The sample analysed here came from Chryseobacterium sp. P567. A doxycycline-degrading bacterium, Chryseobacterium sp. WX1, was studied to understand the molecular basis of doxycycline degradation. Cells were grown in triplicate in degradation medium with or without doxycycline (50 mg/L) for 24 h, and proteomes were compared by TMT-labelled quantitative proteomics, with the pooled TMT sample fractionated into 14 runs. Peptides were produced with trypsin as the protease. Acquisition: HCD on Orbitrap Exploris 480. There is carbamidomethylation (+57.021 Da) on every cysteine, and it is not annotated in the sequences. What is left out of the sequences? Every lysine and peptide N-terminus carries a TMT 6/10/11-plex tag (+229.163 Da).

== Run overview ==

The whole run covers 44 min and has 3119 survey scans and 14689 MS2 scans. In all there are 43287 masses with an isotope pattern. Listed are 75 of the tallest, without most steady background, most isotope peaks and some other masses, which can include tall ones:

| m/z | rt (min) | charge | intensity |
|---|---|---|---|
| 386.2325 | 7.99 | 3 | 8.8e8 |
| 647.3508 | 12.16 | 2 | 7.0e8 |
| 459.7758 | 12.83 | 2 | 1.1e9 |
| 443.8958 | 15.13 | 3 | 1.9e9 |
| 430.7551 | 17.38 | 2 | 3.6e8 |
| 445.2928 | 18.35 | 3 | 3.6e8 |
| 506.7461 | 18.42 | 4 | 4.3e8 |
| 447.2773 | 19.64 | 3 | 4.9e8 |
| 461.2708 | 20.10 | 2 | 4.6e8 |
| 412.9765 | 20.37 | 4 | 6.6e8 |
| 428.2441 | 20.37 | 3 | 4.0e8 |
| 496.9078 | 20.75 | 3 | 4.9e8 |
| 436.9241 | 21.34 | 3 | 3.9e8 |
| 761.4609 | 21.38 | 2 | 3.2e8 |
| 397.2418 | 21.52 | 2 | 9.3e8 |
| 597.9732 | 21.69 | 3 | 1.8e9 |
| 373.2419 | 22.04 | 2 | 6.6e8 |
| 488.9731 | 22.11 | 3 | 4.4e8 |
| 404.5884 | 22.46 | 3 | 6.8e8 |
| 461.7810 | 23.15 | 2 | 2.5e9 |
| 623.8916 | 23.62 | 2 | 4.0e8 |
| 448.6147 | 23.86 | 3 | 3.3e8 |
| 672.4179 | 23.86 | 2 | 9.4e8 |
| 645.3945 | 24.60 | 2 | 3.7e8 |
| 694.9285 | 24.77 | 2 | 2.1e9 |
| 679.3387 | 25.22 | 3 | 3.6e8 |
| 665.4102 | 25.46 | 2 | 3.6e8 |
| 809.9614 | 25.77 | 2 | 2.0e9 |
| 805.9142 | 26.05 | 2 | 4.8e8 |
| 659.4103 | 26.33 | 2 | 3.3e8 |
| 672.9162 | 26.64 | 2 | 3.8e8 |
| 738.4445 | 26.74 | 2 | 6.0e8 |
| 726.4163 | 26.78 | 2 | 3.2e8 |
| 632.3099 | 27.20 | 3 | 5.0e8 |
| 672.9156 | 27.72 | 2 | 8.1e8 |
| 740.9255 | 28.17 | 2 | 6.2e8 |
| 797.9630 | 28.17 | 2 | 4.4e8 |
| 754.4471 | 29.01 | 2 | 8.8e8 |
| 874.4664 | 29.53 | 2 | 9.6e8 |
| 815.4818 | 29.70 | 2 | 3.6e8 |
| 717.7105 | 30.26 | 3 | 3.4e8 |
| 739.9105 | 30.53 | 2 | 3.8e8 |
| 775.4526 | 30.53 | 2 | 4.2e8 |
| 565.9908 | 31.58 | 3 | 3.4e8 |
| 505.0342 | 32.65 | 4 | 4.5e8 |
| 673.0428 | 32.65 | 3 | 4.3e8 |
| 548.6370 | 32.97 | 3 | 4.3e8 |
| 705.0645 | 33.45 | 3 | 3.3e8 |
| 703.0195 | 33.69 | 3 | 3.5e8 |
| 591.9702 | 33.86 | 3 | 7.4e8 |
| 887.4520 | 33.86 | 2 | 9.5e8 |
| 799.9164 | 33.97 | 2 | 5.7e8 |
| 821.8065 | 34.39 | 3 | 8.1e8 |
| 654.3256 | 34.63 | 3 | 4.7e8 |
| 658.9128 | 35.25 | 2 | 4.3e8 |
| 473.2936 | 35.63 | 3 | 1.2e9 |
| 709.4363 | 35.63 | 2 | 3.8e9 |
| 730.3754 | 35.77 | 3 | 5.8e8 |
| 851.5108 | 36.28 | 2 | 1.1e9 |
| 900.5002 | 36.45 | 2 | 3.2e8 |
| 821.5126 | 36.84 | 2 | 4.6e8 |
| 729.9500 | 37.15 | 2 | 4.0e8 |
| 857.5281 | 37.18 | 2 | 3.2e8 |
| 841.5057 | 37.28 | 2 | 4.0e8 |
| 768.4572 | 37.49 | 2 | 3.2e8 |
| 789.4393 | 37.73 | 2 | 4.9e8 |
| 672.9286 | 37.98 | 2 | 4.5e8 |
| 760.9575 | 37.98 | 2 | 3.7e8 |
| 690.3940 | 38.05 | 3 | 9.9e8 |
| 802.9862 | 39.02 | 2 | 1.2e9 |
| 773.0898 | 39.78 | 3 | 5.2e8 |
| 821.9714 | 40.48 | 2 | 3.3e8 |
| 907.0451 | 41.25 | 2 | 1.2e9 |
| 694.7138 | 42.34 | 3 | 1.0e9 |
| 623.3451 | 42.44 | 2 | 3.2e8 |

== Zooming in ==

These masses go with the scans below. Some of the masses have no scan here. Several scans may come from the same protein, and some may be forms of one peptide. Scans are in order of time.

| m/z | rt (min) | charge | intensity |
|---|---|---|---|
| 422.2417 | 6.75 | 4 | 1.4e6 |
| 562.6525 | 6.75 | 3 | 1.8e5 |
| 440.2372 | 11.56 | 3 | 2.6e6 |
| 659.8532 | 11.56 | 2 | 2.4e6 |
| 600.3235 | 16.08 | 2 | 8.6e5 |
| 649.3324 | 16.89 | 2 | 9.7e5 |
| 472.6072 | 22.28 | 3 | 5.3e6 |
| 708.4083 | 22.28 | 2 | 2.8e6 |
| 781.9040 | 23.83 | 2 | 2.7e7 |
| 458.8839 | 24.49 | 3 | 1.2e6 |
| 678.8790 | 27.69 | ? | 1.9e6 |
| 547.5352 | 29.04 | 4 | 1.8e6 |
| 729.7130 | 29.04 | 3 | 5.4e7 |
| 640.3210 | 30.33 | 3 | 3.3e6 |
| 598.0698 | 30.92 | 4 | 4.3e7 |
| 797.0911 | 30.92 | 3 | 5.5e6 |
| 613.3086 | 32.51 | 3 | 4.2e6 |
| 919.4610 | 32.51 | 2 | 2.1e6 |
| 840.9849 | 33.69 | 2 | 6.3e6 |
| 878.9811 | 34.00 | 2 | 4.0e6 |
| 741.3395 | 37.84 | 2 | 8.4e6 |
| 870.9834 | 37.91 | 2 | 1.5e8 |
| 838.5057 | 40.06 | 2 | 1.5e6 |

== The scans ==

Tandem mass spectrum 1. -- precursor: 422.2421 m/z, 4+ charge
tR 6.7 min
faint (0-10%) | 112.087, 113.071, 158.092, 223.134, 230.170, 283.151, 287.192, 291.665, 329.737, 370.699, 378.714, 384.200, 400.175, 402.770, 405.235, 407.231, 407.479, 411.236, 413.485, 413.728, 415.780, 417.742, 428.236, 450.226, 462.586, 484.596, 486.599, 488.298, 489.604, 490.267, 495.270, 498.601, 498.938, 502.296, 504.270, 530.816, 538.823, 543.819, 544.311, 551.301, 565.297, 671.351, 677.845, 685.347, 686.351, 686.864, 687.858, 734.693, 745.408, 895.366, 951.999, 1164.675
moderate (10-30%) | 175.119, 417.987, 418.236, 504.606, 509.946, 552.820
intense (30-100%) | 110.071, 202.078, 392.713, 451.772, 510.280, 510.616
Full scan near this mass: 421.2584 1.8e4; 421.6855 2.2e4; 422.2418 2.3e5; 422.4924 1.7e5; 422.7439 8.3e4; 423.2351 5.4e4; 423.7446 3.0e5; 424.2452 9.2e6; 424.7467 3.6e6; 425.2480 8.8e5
Proposed peptide: AKEDTTHNRR
Estimated probability: 99%
Peak assignments:
110.071  Imm-H
112.087  Imm-R-17
158.092  y1-17
175.119  y1
223.134  y3^2
230.170  tag ion
283.151  y4-17^2
291.665  y4^2
329.737  b2^2
384.200  y6-17^2
392.713  y6^2
417.742  p-18^4
417.987  p-17^4
418.236  p-17^4 isotope
428.236  y3-17
450.226  y7^2
451.772  b4^2
462.586  y9^3
502.296  b5^2
543.819  b6-18^2
544.311  b6-17^2
552.820  b6^2
565.297  y4-17

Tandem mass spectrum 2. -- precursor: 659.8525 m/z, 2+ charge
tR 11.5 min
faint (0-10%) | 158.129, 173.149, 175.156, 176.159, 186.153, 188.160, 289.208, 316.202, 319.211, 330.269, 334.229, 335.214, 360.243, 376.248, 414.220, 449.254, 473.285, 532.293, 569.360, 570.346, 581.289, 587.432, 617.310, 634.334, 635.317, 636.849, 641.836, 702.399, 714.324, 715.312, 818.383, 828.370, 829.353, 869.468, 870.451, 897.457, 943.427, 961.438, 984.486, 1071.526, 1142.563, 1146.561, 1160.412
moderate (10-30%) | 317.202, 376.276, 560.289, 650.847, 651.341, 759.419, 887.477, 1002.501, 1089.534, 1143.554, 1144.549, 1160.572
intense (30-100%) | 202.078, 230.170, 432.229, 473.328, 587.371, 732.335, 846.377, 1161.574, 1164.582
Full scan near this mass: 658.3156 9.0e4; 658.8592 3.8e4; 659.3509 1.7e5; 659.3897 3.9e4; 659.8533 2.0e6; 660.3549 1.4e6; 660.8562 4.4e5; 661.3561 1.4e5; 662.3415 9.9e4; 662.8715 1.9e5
Proposed peptide: SDQGDNPK
Estimated probability: 99%
Peak assignments:
230.170  tag ion
289.208  a1
317.202  b1
376.276  y1
414.220  b2-18
432.229  b2
473.328  y2
532.293  a3
560.289  b3
569.360  y3-18
570.346  y3-17
587.371  y3
617.310  b4
650.847  p-18^2
651.341  p-17^2
702.399  y4
714.324  b5-18
715.312  b5-17
732.335  b5
759.419  y5
818.383  a6
828.370  b6-18
829.353  b6-17
846.377  b6
869.468  y6-18
870.451  y6-17
887.477  y6
943.427  b7
984.486  y7-18
1002.501  y7

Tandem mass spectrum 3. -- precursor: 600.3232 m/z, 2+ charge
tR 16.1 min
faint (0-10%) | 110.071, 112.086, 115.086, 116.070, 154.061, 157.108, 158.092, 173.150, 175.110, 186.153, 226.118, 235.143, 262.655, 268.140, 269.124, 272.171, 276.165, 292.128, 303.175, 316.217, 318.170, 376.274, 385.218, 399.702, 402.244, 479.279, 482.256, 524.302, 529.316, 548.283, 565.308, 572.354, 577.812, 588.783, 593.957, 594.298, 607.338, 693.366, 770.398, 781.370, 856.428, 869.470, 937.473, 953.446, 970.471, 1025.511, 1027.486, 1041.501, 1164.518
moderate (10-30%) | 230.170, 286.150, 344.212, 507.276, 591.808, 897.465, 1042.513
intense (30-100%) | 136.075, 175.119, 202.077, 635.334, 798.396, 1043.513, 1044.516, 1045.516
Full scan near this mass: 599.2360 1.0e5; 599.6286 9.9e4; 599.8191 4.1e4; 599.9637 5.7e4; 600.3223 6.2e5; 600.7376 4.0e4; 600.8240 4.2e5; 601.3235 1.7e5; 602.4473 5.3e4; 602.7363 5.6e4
Proposed peptide: NYQYVQR
Estimated probability: 99%
Peak assignments:
112.086  Imm-R-17
136.075  Imm-Y
157.108  y1-18
158.092  y1-17
175.119  y1
230.170  tag ion
286.150  y2-17
292.128  internal YQ
303.175  y2
316.217  a1
344.212  b1
385.218  y3-17
402.244  y3
479.279  a2
507.276  b2
548.283  y4-17
565.308  y4
591.808  p-17^2
607.338  a3
635.334  b3
693.366  y5
770.398  a4
781.370  b4-17
798.396  b4
856.428  y6
869.470  a5
897.465  b5

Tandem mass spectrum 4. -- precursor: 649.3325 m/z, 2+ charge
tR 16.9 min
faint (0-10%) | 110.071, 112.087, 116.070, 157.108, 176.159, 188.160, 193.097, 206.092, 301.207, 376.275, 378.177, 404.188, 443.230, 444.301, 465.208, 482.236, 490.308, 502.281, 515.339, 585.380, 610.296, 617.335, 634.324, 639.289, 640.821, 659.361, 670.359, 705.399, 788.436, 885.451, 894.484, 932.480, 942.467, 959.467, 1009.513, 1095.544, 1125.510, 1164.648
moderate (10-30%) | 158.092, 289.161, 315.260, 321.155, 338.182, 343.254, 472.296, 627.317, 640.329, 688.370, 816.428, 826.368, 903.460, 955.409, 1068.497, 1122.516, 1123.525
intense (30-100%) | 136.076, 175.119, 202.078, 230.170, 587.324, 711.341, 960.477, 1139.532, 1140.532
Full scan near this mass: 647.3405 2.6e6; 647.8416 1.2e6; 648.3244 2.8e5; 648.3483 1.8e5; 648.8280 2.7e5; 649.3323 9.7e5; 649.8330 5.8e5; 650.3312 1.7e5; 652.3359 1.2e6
Proposed peptide: LEDTQSGYR
Estimated probability: 99%
Peak assignments:
112.087  Imm-R-17
136.076  Imm-Y
157.108  y1-18
158.092  y1-17
175.119  y1
230.170  tag ion
315.260  a1
321.155  y2-17
338.182  y2
343.254  b1
378.177  y3-17
444.301  a2
465.208  y4-17
472.296  b2
482.236  y4
587.324  b3
610.296  y5
640.329  p-18^2
640.821  p-17^2
670.359  b4-18
688.370  b4
711.341  y6
788.436  a5
816.428  b5
826.368  y7
885.451  b6-18
903.460  b6
942.467  b7-18
955.409  y8
960.477  b7

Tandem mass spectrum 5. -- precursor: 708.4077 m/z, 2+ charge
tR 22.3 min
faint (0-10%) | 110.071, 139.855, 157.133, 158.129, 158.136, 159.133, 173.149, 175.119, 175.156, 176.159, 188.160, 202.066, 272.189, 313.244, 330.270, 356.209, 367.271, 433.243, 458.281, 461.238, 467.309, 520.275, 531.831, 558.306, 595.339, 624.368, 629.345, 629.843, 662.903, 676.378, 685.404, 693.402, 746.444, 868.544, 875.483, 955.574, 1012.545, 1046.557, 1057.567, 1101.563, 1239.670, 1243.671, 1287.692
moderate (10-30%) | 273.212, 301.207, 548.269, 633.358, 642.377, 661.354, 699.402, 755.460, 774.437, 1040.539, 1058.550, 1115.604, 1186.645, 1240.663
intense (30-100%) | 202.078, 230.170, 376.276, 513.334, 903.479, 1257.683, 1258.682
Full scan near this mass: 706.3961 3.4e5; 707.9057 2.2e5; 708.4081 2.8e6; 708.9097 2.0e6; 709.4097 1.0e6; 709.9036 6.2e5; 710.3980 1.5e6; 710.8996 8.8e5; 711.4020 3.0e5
Proposed peptide: ACSLIEHK
Estimated probability: 99%
Peak assignments:
110.071  Imm-H
230.170  tag ion
273.212  a1
301.207  b1
376.276  y1
433.243  a2
461.238  b2
513.334  y2
520.275  a3
548.269  b3
558.306  y7^2
624.368  y3-18
633.358  a4
642.377  y3
661.354  b4
699.402  p-18^2
746.444  a5
755.460  y4
774.437  b5
868.544  y5
875.483  a6
903.479  b6
955.574  y6
1012.545  a7
1040.539  b7
1115.604  y7

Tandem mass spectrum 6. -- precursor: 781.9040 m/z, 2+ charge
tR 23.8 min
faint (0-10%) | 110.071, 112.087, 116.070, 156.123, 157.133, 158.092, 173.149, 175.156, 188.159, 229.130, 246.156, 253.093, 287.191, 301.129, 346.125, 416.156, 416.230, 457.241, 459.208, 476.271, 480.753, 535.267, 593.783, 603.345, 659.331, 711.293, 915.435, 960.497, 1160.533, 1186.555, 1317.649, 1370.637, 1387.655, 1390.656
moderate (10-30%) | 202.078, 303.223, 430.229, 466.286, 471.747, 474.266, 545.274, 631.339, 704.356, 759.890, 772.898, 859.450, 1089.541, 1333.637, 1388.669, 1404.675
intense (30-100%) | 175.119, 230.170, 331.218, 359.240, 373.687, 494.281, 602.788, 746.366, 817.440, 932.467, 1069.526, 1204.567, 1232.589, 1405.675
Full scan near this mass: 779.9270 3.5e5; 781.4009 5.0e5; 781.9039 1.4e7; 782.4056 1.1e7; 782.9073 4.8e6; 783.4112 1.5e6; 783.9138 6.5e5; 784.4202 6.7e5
Proposed peptide: TYHDITEDIAR
Estimated probability: 99%
Peak assignments:
110.071  Imm-H
112.087  Imm-R-17
158.092  y1-17
175.119  y1
229.130  y2-17
230.170  tag ion
246.156  y2
253.093  internal HD
301.129  internal YH
303.223  a1
331.218  b1
346.125  internal TED
359.240  y3
416.156  internal YHD
430.229  b5^2
457.241  y4-17
459.208  internal DITE
466.286  a2
471.747  b6-18^2
474.266  y4
476.271  b2-18
480.753  b6^2
494.281  b2
535.267  y9^2
545.274  b7^2
593.783  b8-18^2
602.788  b8^2
603.345  a3
631.339  b3
659.331  b9^2
704.356  y6
746.366  b4
772.898  p-18^2
817.440  y7
859.450  b5
915.435  y8-17
932.467  y8
960.497  b6
1069.526  y9
1089.541  b7
1186.555  b8-18
1204.567  b8
1232.589  y10
1317.649  b9

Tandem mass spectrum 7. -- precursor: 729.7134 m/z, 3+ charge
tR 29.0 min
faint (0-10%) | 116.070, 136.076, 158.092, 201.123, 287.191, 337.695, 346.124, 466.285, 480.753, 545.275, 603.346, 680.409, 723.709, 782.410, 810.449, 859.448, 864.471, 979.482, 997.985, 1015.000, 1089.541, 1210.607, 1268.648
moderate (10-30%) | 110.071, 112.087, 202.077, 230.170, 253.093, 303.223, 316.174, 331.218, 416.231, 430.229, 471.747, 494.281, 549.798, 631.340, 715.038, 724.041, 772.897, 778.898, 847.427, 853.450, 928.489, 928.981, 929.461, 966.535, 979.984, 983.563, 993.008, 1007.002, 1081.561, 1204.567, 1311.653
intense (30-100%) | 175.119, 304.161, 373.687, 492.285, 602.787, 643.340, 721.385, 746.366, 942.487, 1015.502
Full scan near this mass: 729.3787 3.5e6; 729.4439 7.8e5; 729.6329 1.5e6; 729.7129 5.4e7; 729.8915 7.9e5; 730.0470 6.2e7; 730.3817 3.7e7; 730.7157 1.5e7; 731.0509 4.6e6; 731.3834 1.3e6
Compared with scan 6, this peptide measures about 624.32 Da heavier. Recurring here: scan 6's b5, b5^2, b6^2, b7, b7^2, b8, b8^2 and y1. Moved by the same mass, divided by the ion's charge: scan 6's y3 to 983.563 (y8 here), y9^2 to 847.427 (y14^2 here).
Proposed peptide: TYHDITEDIARPIEER
Estimated probability: 99%
Peak assignments:
110.071  Imm-H
112.087  Imm-R-17
136.076  Imm-Y
158.092  y1-17
175.119  y1
230.170  tag ion
253.093  internal HD
303.223  a1
304.161  y2
316.174  b3^2
331.218  b1
346.124  internal TED
373.687  b4^2
430.229  b5^2
466.285  a2
471.747  b6-18^2
480.753  b6^2
492.285  y8^2
494.281  b2
545.275  b7^2
549.798  y9^2
602.787  b8^2
603.346  a3
631.340  b3
643.340  y5
721.385  y12^2
723.709  p-18^3
724.041  p-17^3
746.366  b4
772.897  b11^2
778.898  y13^2
782.410  y6-17
847.427  y14^2
853.450  y7-17
859.448  b5
942.487  b14^2
966.535  y8-17
983.563  y8
1007.002  b15^2
1081.561  y9-17
1089.541  b7
1204.567  b8
1210.607  y10-17
1311.653  y11-17

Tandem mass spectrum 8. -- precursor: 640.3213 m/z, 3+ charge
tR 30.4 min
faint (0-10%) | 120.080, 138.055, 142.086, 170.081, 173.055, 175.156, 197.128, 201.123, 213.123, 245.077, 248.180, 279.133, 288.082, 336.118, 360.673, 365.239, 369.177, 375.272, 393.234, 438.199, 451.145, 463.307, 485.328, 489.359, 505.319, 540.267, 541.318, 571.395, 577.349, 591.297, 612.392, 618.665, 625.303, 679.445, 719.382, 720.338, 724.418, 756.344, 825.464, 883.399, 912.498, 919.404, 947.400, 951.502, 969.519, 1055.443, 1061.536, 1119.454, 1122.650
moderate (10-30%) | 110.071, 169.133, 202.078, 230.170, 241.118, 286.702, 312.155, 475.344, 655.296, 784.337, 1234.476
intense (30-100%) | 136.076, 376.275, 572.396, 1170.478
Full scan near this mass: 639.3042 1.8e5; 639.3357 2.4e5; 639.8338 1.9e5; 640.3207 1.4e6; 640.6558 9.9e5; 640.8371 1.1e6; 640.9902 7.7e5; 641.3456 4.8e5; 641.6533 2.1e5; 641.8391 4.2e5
Proposed peptide: YM[+15.9949]DEYGDDIPVK
Estimated probability: 99%
Peak assignments:
136.076  Imm-Y
169.133  internal PV-28
173.055  internal GD
197.128  internal PV
230.170  tag ion
245.077  internal DE
286.702  y3^2
288.082  internal GDD
336.118  internal YGD
365.239  a1
376.275  y1
393.234  b1
451.145  internal YGDD
475.344  y2
540.267  b2
572.396  y3
591.297  b3-64
655.296  b3
720.338  b4-64
756.344  a4
784.337  b4
883.399  b5-64
919.404  a5
947.400  b5
1119.454  b7
1170.478  b8-64
1234.476  b8

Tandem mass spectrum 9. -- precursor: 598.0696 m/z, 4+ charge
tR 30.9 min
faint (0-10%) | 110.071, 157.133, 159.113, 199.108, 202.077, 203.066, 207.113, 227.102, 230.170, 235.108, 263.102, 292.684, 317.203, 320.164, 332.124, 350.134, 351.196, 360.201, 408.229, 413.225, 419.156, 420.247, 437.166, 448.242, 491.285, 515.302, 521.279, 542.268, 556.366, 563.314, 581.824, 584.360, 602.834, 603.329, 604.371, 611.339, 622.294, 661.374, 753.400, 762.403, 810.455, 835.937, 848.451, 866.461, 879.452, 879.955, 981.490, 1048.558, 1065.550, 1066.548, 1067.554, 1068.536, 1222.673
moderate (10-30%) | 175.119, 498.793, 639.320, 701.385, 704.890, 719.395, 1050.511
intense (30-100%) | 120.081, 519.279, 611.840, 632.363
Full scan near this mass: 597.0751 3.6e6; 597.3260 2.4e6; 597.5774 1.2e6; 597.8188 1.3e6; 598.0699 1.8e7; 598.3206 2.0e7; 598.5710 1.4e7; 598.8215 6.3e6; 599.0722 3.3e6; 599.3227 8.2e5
Proposed peptide: SMAISFDSVPEKPETHR
Estimated probability: 99%
Peak assignments:
110.071  Imm-H
120.081  Imm-F
175.119  y1
199.108  internal PE-28
203.066  internal DS
207.113  internal SF-28
227.102  internal PE
230.170  tag ion
235.108  internal SF
263.102  internal FD
317.203  b1
320.164  y5^2
332.124  internal SFD-18
350.134  internal SFD
408.229  y8^3
413.225  y3
420.247  a2
437.166  internal SFDS
448.242  b2
491.285  a3
498.793  y6^2
519.279  b3
542.268  y4
563.314  y7^2
584.360  internal PEK
602.834  y8-18^2
603.329  y8-17^2
604.371  a4
611.840  y8^2
622.294  y5-17
632.363  b4
639.320  y5
661.374  y9^2
701.385  b5-18
704.890  y10^2
719.395  b5
753.400  y11-18^2
762.403  y11^2
810.455  internal PEKPE
835.937  y12^2
848.451  b6-18
866.461  b6
879.452  y13^2
879.955  y13^2 isotope
981.490  b7
1050.511  b8-18
1222.673  y8

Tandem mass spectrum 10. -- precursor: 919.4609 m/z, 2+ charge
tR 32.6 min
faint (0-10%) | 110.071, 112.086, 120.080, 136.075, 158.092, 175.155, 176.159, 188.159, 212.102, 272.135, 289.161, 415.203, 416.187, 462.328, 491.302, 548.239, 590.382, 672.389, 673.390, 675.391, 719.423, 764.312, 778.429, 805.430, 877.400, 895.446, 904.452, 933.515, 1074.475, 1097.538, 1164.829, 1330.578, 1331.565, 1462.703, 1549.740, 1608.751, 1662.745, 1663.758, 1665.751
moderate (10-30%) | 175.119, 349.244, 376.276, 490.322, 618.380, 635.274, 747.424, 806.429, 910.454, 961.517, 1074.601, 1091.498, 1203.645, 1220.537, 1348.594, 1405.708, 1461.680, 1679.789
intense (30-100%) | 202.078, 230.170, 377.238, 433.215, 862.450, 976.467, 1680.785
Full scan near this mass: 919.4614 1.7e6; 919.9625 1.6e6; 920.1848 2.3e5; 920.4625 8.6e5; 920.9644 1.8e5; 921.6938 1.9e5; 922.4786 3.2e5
Proposed peptide: FIQEDVLESDGSNR
Estimated probability: 99%
Peak assignments:
112.086  Imm-R-17
120.080  Imm-F
158.092  y1-17
175.119  y1
230.170  tag ion
272.135  y2-17
289.161  y2
349.244  a1
377.238  b1
415.203  y4-18
416.187  y4-17
433.215  y4
462.328  a2
490.322  b2
548.239  y5
590.382  a3
618.380  b3
635.274  y6
719.423  a4
747.424  b4
764.312  y7
862.450  b5
877.400  y8
910.454  p-18^2
961.517  b6
976.467  y9
1074.475  y10-17
1074.601  b7
1091.498  y10
1203.645  b8
1220.537  y11
1330.578  y12-18
1331.565  y12-17
1348.594  y12
1405.708  b10
1461.680  y13

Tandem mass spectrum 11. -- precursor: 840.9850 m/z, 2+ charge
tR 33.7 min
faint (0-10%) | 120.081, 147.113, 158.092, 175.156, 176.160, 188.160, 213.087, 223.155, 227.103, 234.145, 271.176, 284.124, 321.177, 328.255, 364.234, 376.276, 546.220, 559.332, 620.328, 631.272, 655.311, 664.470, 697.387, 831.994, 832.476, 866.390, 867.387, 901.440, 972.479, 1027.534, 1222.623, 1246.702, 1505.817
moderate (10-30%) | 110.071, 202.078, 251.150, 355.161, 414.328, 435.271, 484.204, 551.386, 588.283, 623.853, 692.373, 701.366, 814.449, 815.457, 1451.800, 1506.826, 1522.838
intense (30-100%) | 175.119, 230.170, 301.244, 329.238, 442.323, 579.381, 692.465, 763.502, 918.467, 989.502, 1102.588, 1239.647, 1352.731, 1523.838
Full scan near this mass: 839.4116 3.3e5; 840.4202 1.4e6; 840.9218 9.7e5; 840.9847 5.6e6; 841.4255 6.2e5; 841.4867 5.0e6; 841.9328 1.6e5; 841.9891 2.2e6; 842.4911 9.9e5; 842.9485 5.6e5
Proposed peptide: VLHIAPEQEFLR
Estimated probability: 99%
Peak assignments:
110.071  Imm-H
120.081  Imm-F
158.092  y1-17
175.119  y1
223.155  internal LH-28
227.103  internal PE
230.170  tag ion
251.150  internal LH
271.176  y2-17
301.244  a1
329.238  b1
355.161  internal PEQ
364.234  internal LHI
414.328  a2
435.271  y3
442.323  b2
484.204  internal PEQE
551.386  a3
559.332  b8^2
579.381  b3
620.328  y10^2
623.853  b9^2
631.272  internal PEQEF
664.470  a4
692.373  y5
692.465  b4
697.387  b10^2
763.502  b5
832.476  p-17^2
901.440  y7-17
918.467  y7
972.479  y8-17
989.502  y8
1102.588  y9
1222.623  y10-17
1239.647  y10
1246.702  b9
1352.731  y11

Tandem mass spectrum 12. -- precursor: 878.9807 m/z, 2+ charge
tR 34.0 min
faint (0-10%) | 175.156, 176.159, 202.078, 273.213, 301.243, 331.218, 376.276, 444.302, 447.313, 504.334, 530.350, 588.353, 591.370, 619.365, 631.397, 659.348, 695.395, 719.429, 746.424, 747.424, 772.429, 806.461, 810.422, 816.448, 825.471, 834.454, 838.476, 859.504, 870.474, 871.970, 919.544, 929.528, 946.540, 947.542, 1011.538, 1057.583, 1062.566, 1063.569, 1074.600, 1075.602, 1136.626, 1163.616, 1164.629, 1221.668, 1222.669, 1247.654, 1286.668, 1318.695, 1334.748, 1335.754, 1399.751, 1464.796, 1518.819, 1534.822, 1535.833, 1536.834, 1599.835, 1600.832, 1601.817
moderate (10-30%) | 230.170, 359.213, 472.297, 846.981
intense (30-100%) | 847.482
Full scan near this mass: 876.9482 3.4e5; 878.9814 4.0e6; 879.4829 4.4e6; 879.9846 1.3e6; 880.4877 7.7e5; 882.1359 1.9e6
Proposed peptide: EIFQSIDTM[+15.9949]AK
Estimated probability: 99%
Peak assignments:
230.170  tag ion
331.218  a1
359.213  b1
376.276  y1
444.302  a2
447.313  y2
472.297  b2
530.350  y3-64
591.370  a3
619.365  b3
631.397  y4-64
695.395  y4
719.429  a4
746.424  y5-64
747.424  b4
806.461  a5
810.422  y5
816.448  b5-18
834.454  b5
846.981  p-64^2
859.504  y6-64
870.474  p-17^2
919.544  a6
929.528  b6-18
946.540  y7-64
947.542  b6
1062.566  b7
1063.569  b7 isotope
1074.600  y8-64
1163.616  b8
1221.668  y9-64
1334.748  y10-64

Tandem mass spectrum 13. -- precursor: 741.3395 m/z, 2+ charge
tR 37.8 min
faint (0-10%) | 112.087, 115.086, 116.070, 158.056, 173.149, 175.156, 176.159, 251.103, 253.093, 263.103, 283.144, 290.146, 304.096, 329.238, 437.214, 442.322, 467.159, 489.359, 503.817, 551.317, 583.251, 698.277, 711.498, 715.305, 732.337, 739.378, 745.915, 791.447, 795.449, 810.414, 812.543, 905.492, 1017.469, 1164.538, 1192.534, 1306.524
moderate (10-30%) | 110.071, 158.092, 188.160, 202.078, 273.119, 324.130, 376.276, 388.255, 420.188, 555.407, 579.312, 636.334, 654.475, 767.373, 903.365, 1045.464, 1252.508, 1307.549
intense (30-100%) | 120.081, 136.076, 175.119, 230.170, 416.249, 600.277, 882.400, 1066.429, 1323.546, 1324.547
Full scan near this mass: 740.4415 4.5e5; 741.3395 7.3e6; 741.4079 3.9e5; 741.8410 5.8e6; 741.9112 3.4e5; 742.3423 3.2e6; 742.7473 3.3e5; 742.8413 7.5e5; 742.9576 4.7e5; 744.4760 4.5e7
Proposed peptide: WYGMDYFDR
Estimated probability: 99%
Peak assignments:
112.087  Imm-R-17
120.081  Imm-F
136.076  Imm-Y
158.092  y1-17
175.119  y1
230.170  tag ion
263.103  internal FD
273.119  y2-17
290.146  y2
304.096  internal GMD
388.255  a1
416.249  b1
420.188  y3-17
437.214  y3
467.159  internal YGMD
551.317  a2
579.312  b2
583.251  y4-17
600.277  y4
636.334  b3
698.277  y5-17
715.305  y5
732.337  p-18^2
739.378  a4
767.373  b4
882.400  b5
903.365  y7
1017.469  a6
1045.464  b6
1066.429  y8
1164.538  a7
1192.534  b7
1307.549  b8

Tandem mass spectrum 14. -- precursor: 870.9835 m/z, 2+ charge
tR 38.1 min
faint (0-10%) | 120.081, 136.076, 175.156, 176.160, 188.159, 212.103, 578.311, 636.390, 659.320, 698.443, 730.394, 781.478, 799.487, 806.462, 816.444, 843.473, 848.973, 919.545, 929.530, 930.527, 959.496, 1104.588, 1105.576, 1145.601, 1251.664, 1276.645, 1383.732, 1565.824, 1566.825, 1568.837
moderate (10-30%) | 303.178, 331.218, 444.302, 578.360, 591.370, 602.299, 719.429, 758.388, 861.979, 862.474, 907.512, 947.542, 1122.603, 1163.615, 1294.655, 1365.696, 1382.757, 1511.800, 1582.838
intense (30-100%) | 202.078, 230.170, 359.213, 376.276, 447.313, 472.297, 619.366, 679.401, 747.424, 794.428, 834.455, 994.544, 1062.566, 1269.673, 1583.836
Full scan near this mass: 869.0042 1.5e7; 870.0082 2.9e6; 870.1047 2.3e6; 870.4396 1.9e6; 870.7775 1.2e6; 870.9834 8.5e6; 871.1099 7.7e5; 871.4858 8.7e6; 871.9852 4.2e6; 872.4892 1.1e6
Against scan 12, this peptide measures about 15.99 Da lighter. The peaks in common include that scan's b3, b4, b5, b6, b7, b8, y1 and y2. Shifted by that mass: that scan's y4 to 679.401, y5 to 794.428.
Proposed peptide: EIFQSIDTMAK
Estimated probability: 99%
Peak assignments:
120.081  Imm-F
230.170  tag ion
331.218  a1
359.213  b1
376.276  y1
444.302  a2
447.313  y2
472.297  b2
578.360  y3
591.370  a3
619.366  b3
679.401  y4
719.429  a4
730.394  b4-17
747.424  b4
794.428  y5
806.462  a5
816.444  b5-18
834.455  b5
861.979  p-18^2
862.474  p-17^2
907.512  y6
919.545  a6
929.530  b6-18
947.542  b6
994.544  y7
1062.566  b7
1104.588  y8-18
1105.576  y8-17
1122.603  y8
1145.601  b8-18
1163.615  b8
1251.664  y9-18
1269.673  y9
1276.645  b9-18
1294.655  b9
1365.696  b10
1382.757  y10

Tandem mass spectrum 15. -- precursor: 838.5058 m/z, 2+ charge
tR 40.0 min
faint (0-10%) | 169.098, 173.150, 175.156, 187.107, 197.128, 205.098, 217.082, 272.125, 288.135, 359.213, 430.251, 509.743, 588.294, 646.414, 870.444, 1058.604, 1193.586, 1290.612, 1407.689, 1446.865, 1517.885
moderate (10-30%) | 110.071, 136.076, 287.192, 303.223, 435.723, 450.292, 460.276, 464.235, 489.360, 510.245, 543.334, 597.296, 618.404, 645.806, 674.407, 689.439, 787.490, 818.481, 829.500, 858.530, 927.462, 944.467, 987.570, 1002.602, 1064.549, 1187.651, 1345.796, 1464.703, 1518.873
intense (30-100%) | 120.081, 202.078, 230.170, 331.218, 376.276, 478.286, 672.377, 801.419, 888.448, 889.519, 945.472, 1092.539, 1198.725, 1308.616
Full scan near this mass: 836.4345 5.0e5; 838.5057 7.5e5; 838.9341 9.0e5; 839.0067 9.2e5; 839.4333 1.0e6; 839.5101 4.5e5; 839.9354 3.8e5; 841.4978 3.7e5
Proposed peptide: TFPVIAQ[+0.9840]AELK
Estimated probability: 99%
Peak assignments:
120.081  Imm-F
197.128  internal PV
230.170  tag ion
272.125  internal AQ[+0.9840]A
303.223  a1
331.218  b1
376.276  y1
450.292  a2
460.276  b2-18
478.286  b2
489.360  y2
618.404  y3
646.414  a4
674.407  b4
689.439  y4
787.490  b5
818.481  y5
829.500  p-18^2
858.530  b6
889.519  y6
987.570  b7
1002.602  y7
1058.604  b8
1187.651  b9
1198.725  y9
1345.796  y10

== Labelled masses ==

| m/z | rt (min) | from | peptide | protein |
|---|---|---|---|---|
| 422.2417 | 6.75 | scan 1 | AKEDTTHNRR | rplQ |
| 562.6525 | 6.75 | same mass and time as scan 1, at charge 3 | AKEDTTHNRR | rplQ |
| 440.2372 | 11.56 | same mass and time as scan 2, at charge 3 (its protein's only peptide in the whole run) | SDQGDNPK | Tetratricopeptide repeat protein (A0A411DJ16) (rests on one peptide) |
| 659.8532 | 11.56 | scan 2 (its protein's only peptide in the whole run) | SDQGDNPK | Tetratricopeptide repeat protein (A0A411DJ16) (rests on one peptide) |
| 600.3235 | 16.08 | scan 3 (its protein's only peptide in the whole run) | NYQYVQR | DUF4199 domain-containing protein (A0AAD0YY83) (rests on one peptide) |
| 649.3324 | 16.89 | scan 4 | LEDTQSGYR | DUF2062 domain-containing protein (A0AAD0Z0Z4) |
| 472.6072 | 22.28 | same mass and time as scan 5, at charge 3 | ACSLIEHK | rplQ |
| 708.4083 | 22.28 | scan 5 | ACSLIEHK | rplQ |
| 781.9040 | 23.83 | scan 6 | TYHDITEDIAR | Hydrogenase (A0A1Z3W6N2) |
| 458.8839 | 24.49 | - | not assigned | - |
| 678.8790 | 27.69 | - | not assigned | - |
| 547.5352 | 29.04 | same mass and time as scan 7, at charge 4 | TYHDITEDIARPIEER | Hydrogenase (A0A1Z3W6N2) |
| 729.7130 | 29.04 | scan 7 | TYHDITEDIARPIEER | Hydrogenase (A0A1Z3W6N2) |
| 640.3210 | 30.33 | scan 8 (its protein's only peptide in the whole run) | YM[+15.9949]DEYGDDIPVK | Dihydroorotase (A0A411DSK7) (rests on one peptide) |
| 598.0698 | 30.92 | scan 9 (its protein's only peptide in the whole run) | SMAISFDSVPEKPETHR | Anion permease (A0AAD0YW82) (rests on one peptide) |
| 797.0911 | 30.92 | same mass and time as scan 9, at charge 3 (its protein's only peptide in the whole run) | SMAISFDSVPEKPETHR | Anion permease (A0AAD0YW82) (rests on one peptide) |
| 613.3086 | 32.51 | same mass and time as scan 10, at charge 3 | FIQEDVLESDGSNR | DUF2062 domain-containing protein (A0AAD0Z0Z4) |
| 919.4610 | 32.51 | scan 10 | FIQEDVLESDGSNR | DUF2062 domain-containing protein (A0AAD0Z0Z4) |
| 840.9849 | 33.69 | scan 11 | VLHIAPEQEFLR | SAM-dependent methyltransferase (A0A4U8VSC6) |
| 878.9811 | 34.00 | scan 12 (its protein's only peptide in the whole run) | EIFQSIDTM[+15.9949]AK | Acyl carrier protein (A0A411DNS3) (rests on one peptide) |
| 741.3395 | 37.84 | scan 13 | WYGMDYFDR | SAM-dependent methyltransferase (A0A4U8VSC6) |
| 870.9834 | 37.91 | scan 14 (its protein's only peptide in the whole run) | EIFQSIDTMAK | Acyl carrier protein (A0A411DNS3) (rests on one peptide) |
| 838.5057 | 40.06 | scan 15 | TFPVIAQ[+0.9840]AELK | Hydrogenase (A0A1Z3W6N2) |

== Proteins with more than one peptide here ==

- Scans 1 and 5: 2 peptides of Large ribosomal subunit protein bL17 (rplQ, A0A0N0ZUD8, Chryseobacterium indologenes). These scans cover residues 25-32 and 55-64 of its 175 residues.
- Scans 4 and 10: 2 peptides of DUF2062 domain-containing protein (EG352_13390, A0AAD0Z0Z4, Chryseobacterium indologenes). These scans cover residues 157-165 and 257-270 of its 390 residues.
- Scans 6, 7 and 15: 3 peptides of Hydrogenase (EG352_15725, A0A1Z3W6N2, Chryseobacterium indologenes). These scans cover residues 19-34 and 436-446 of its 465 residues.
- Scans 11 and 13: 2 peptides of SAM-dependent methyltransferase (EG352_01835, A0A4U8VSC6, Chryseobacterium indologenes). These scans cover residues 92-103 and 208-216 of its 255 residues.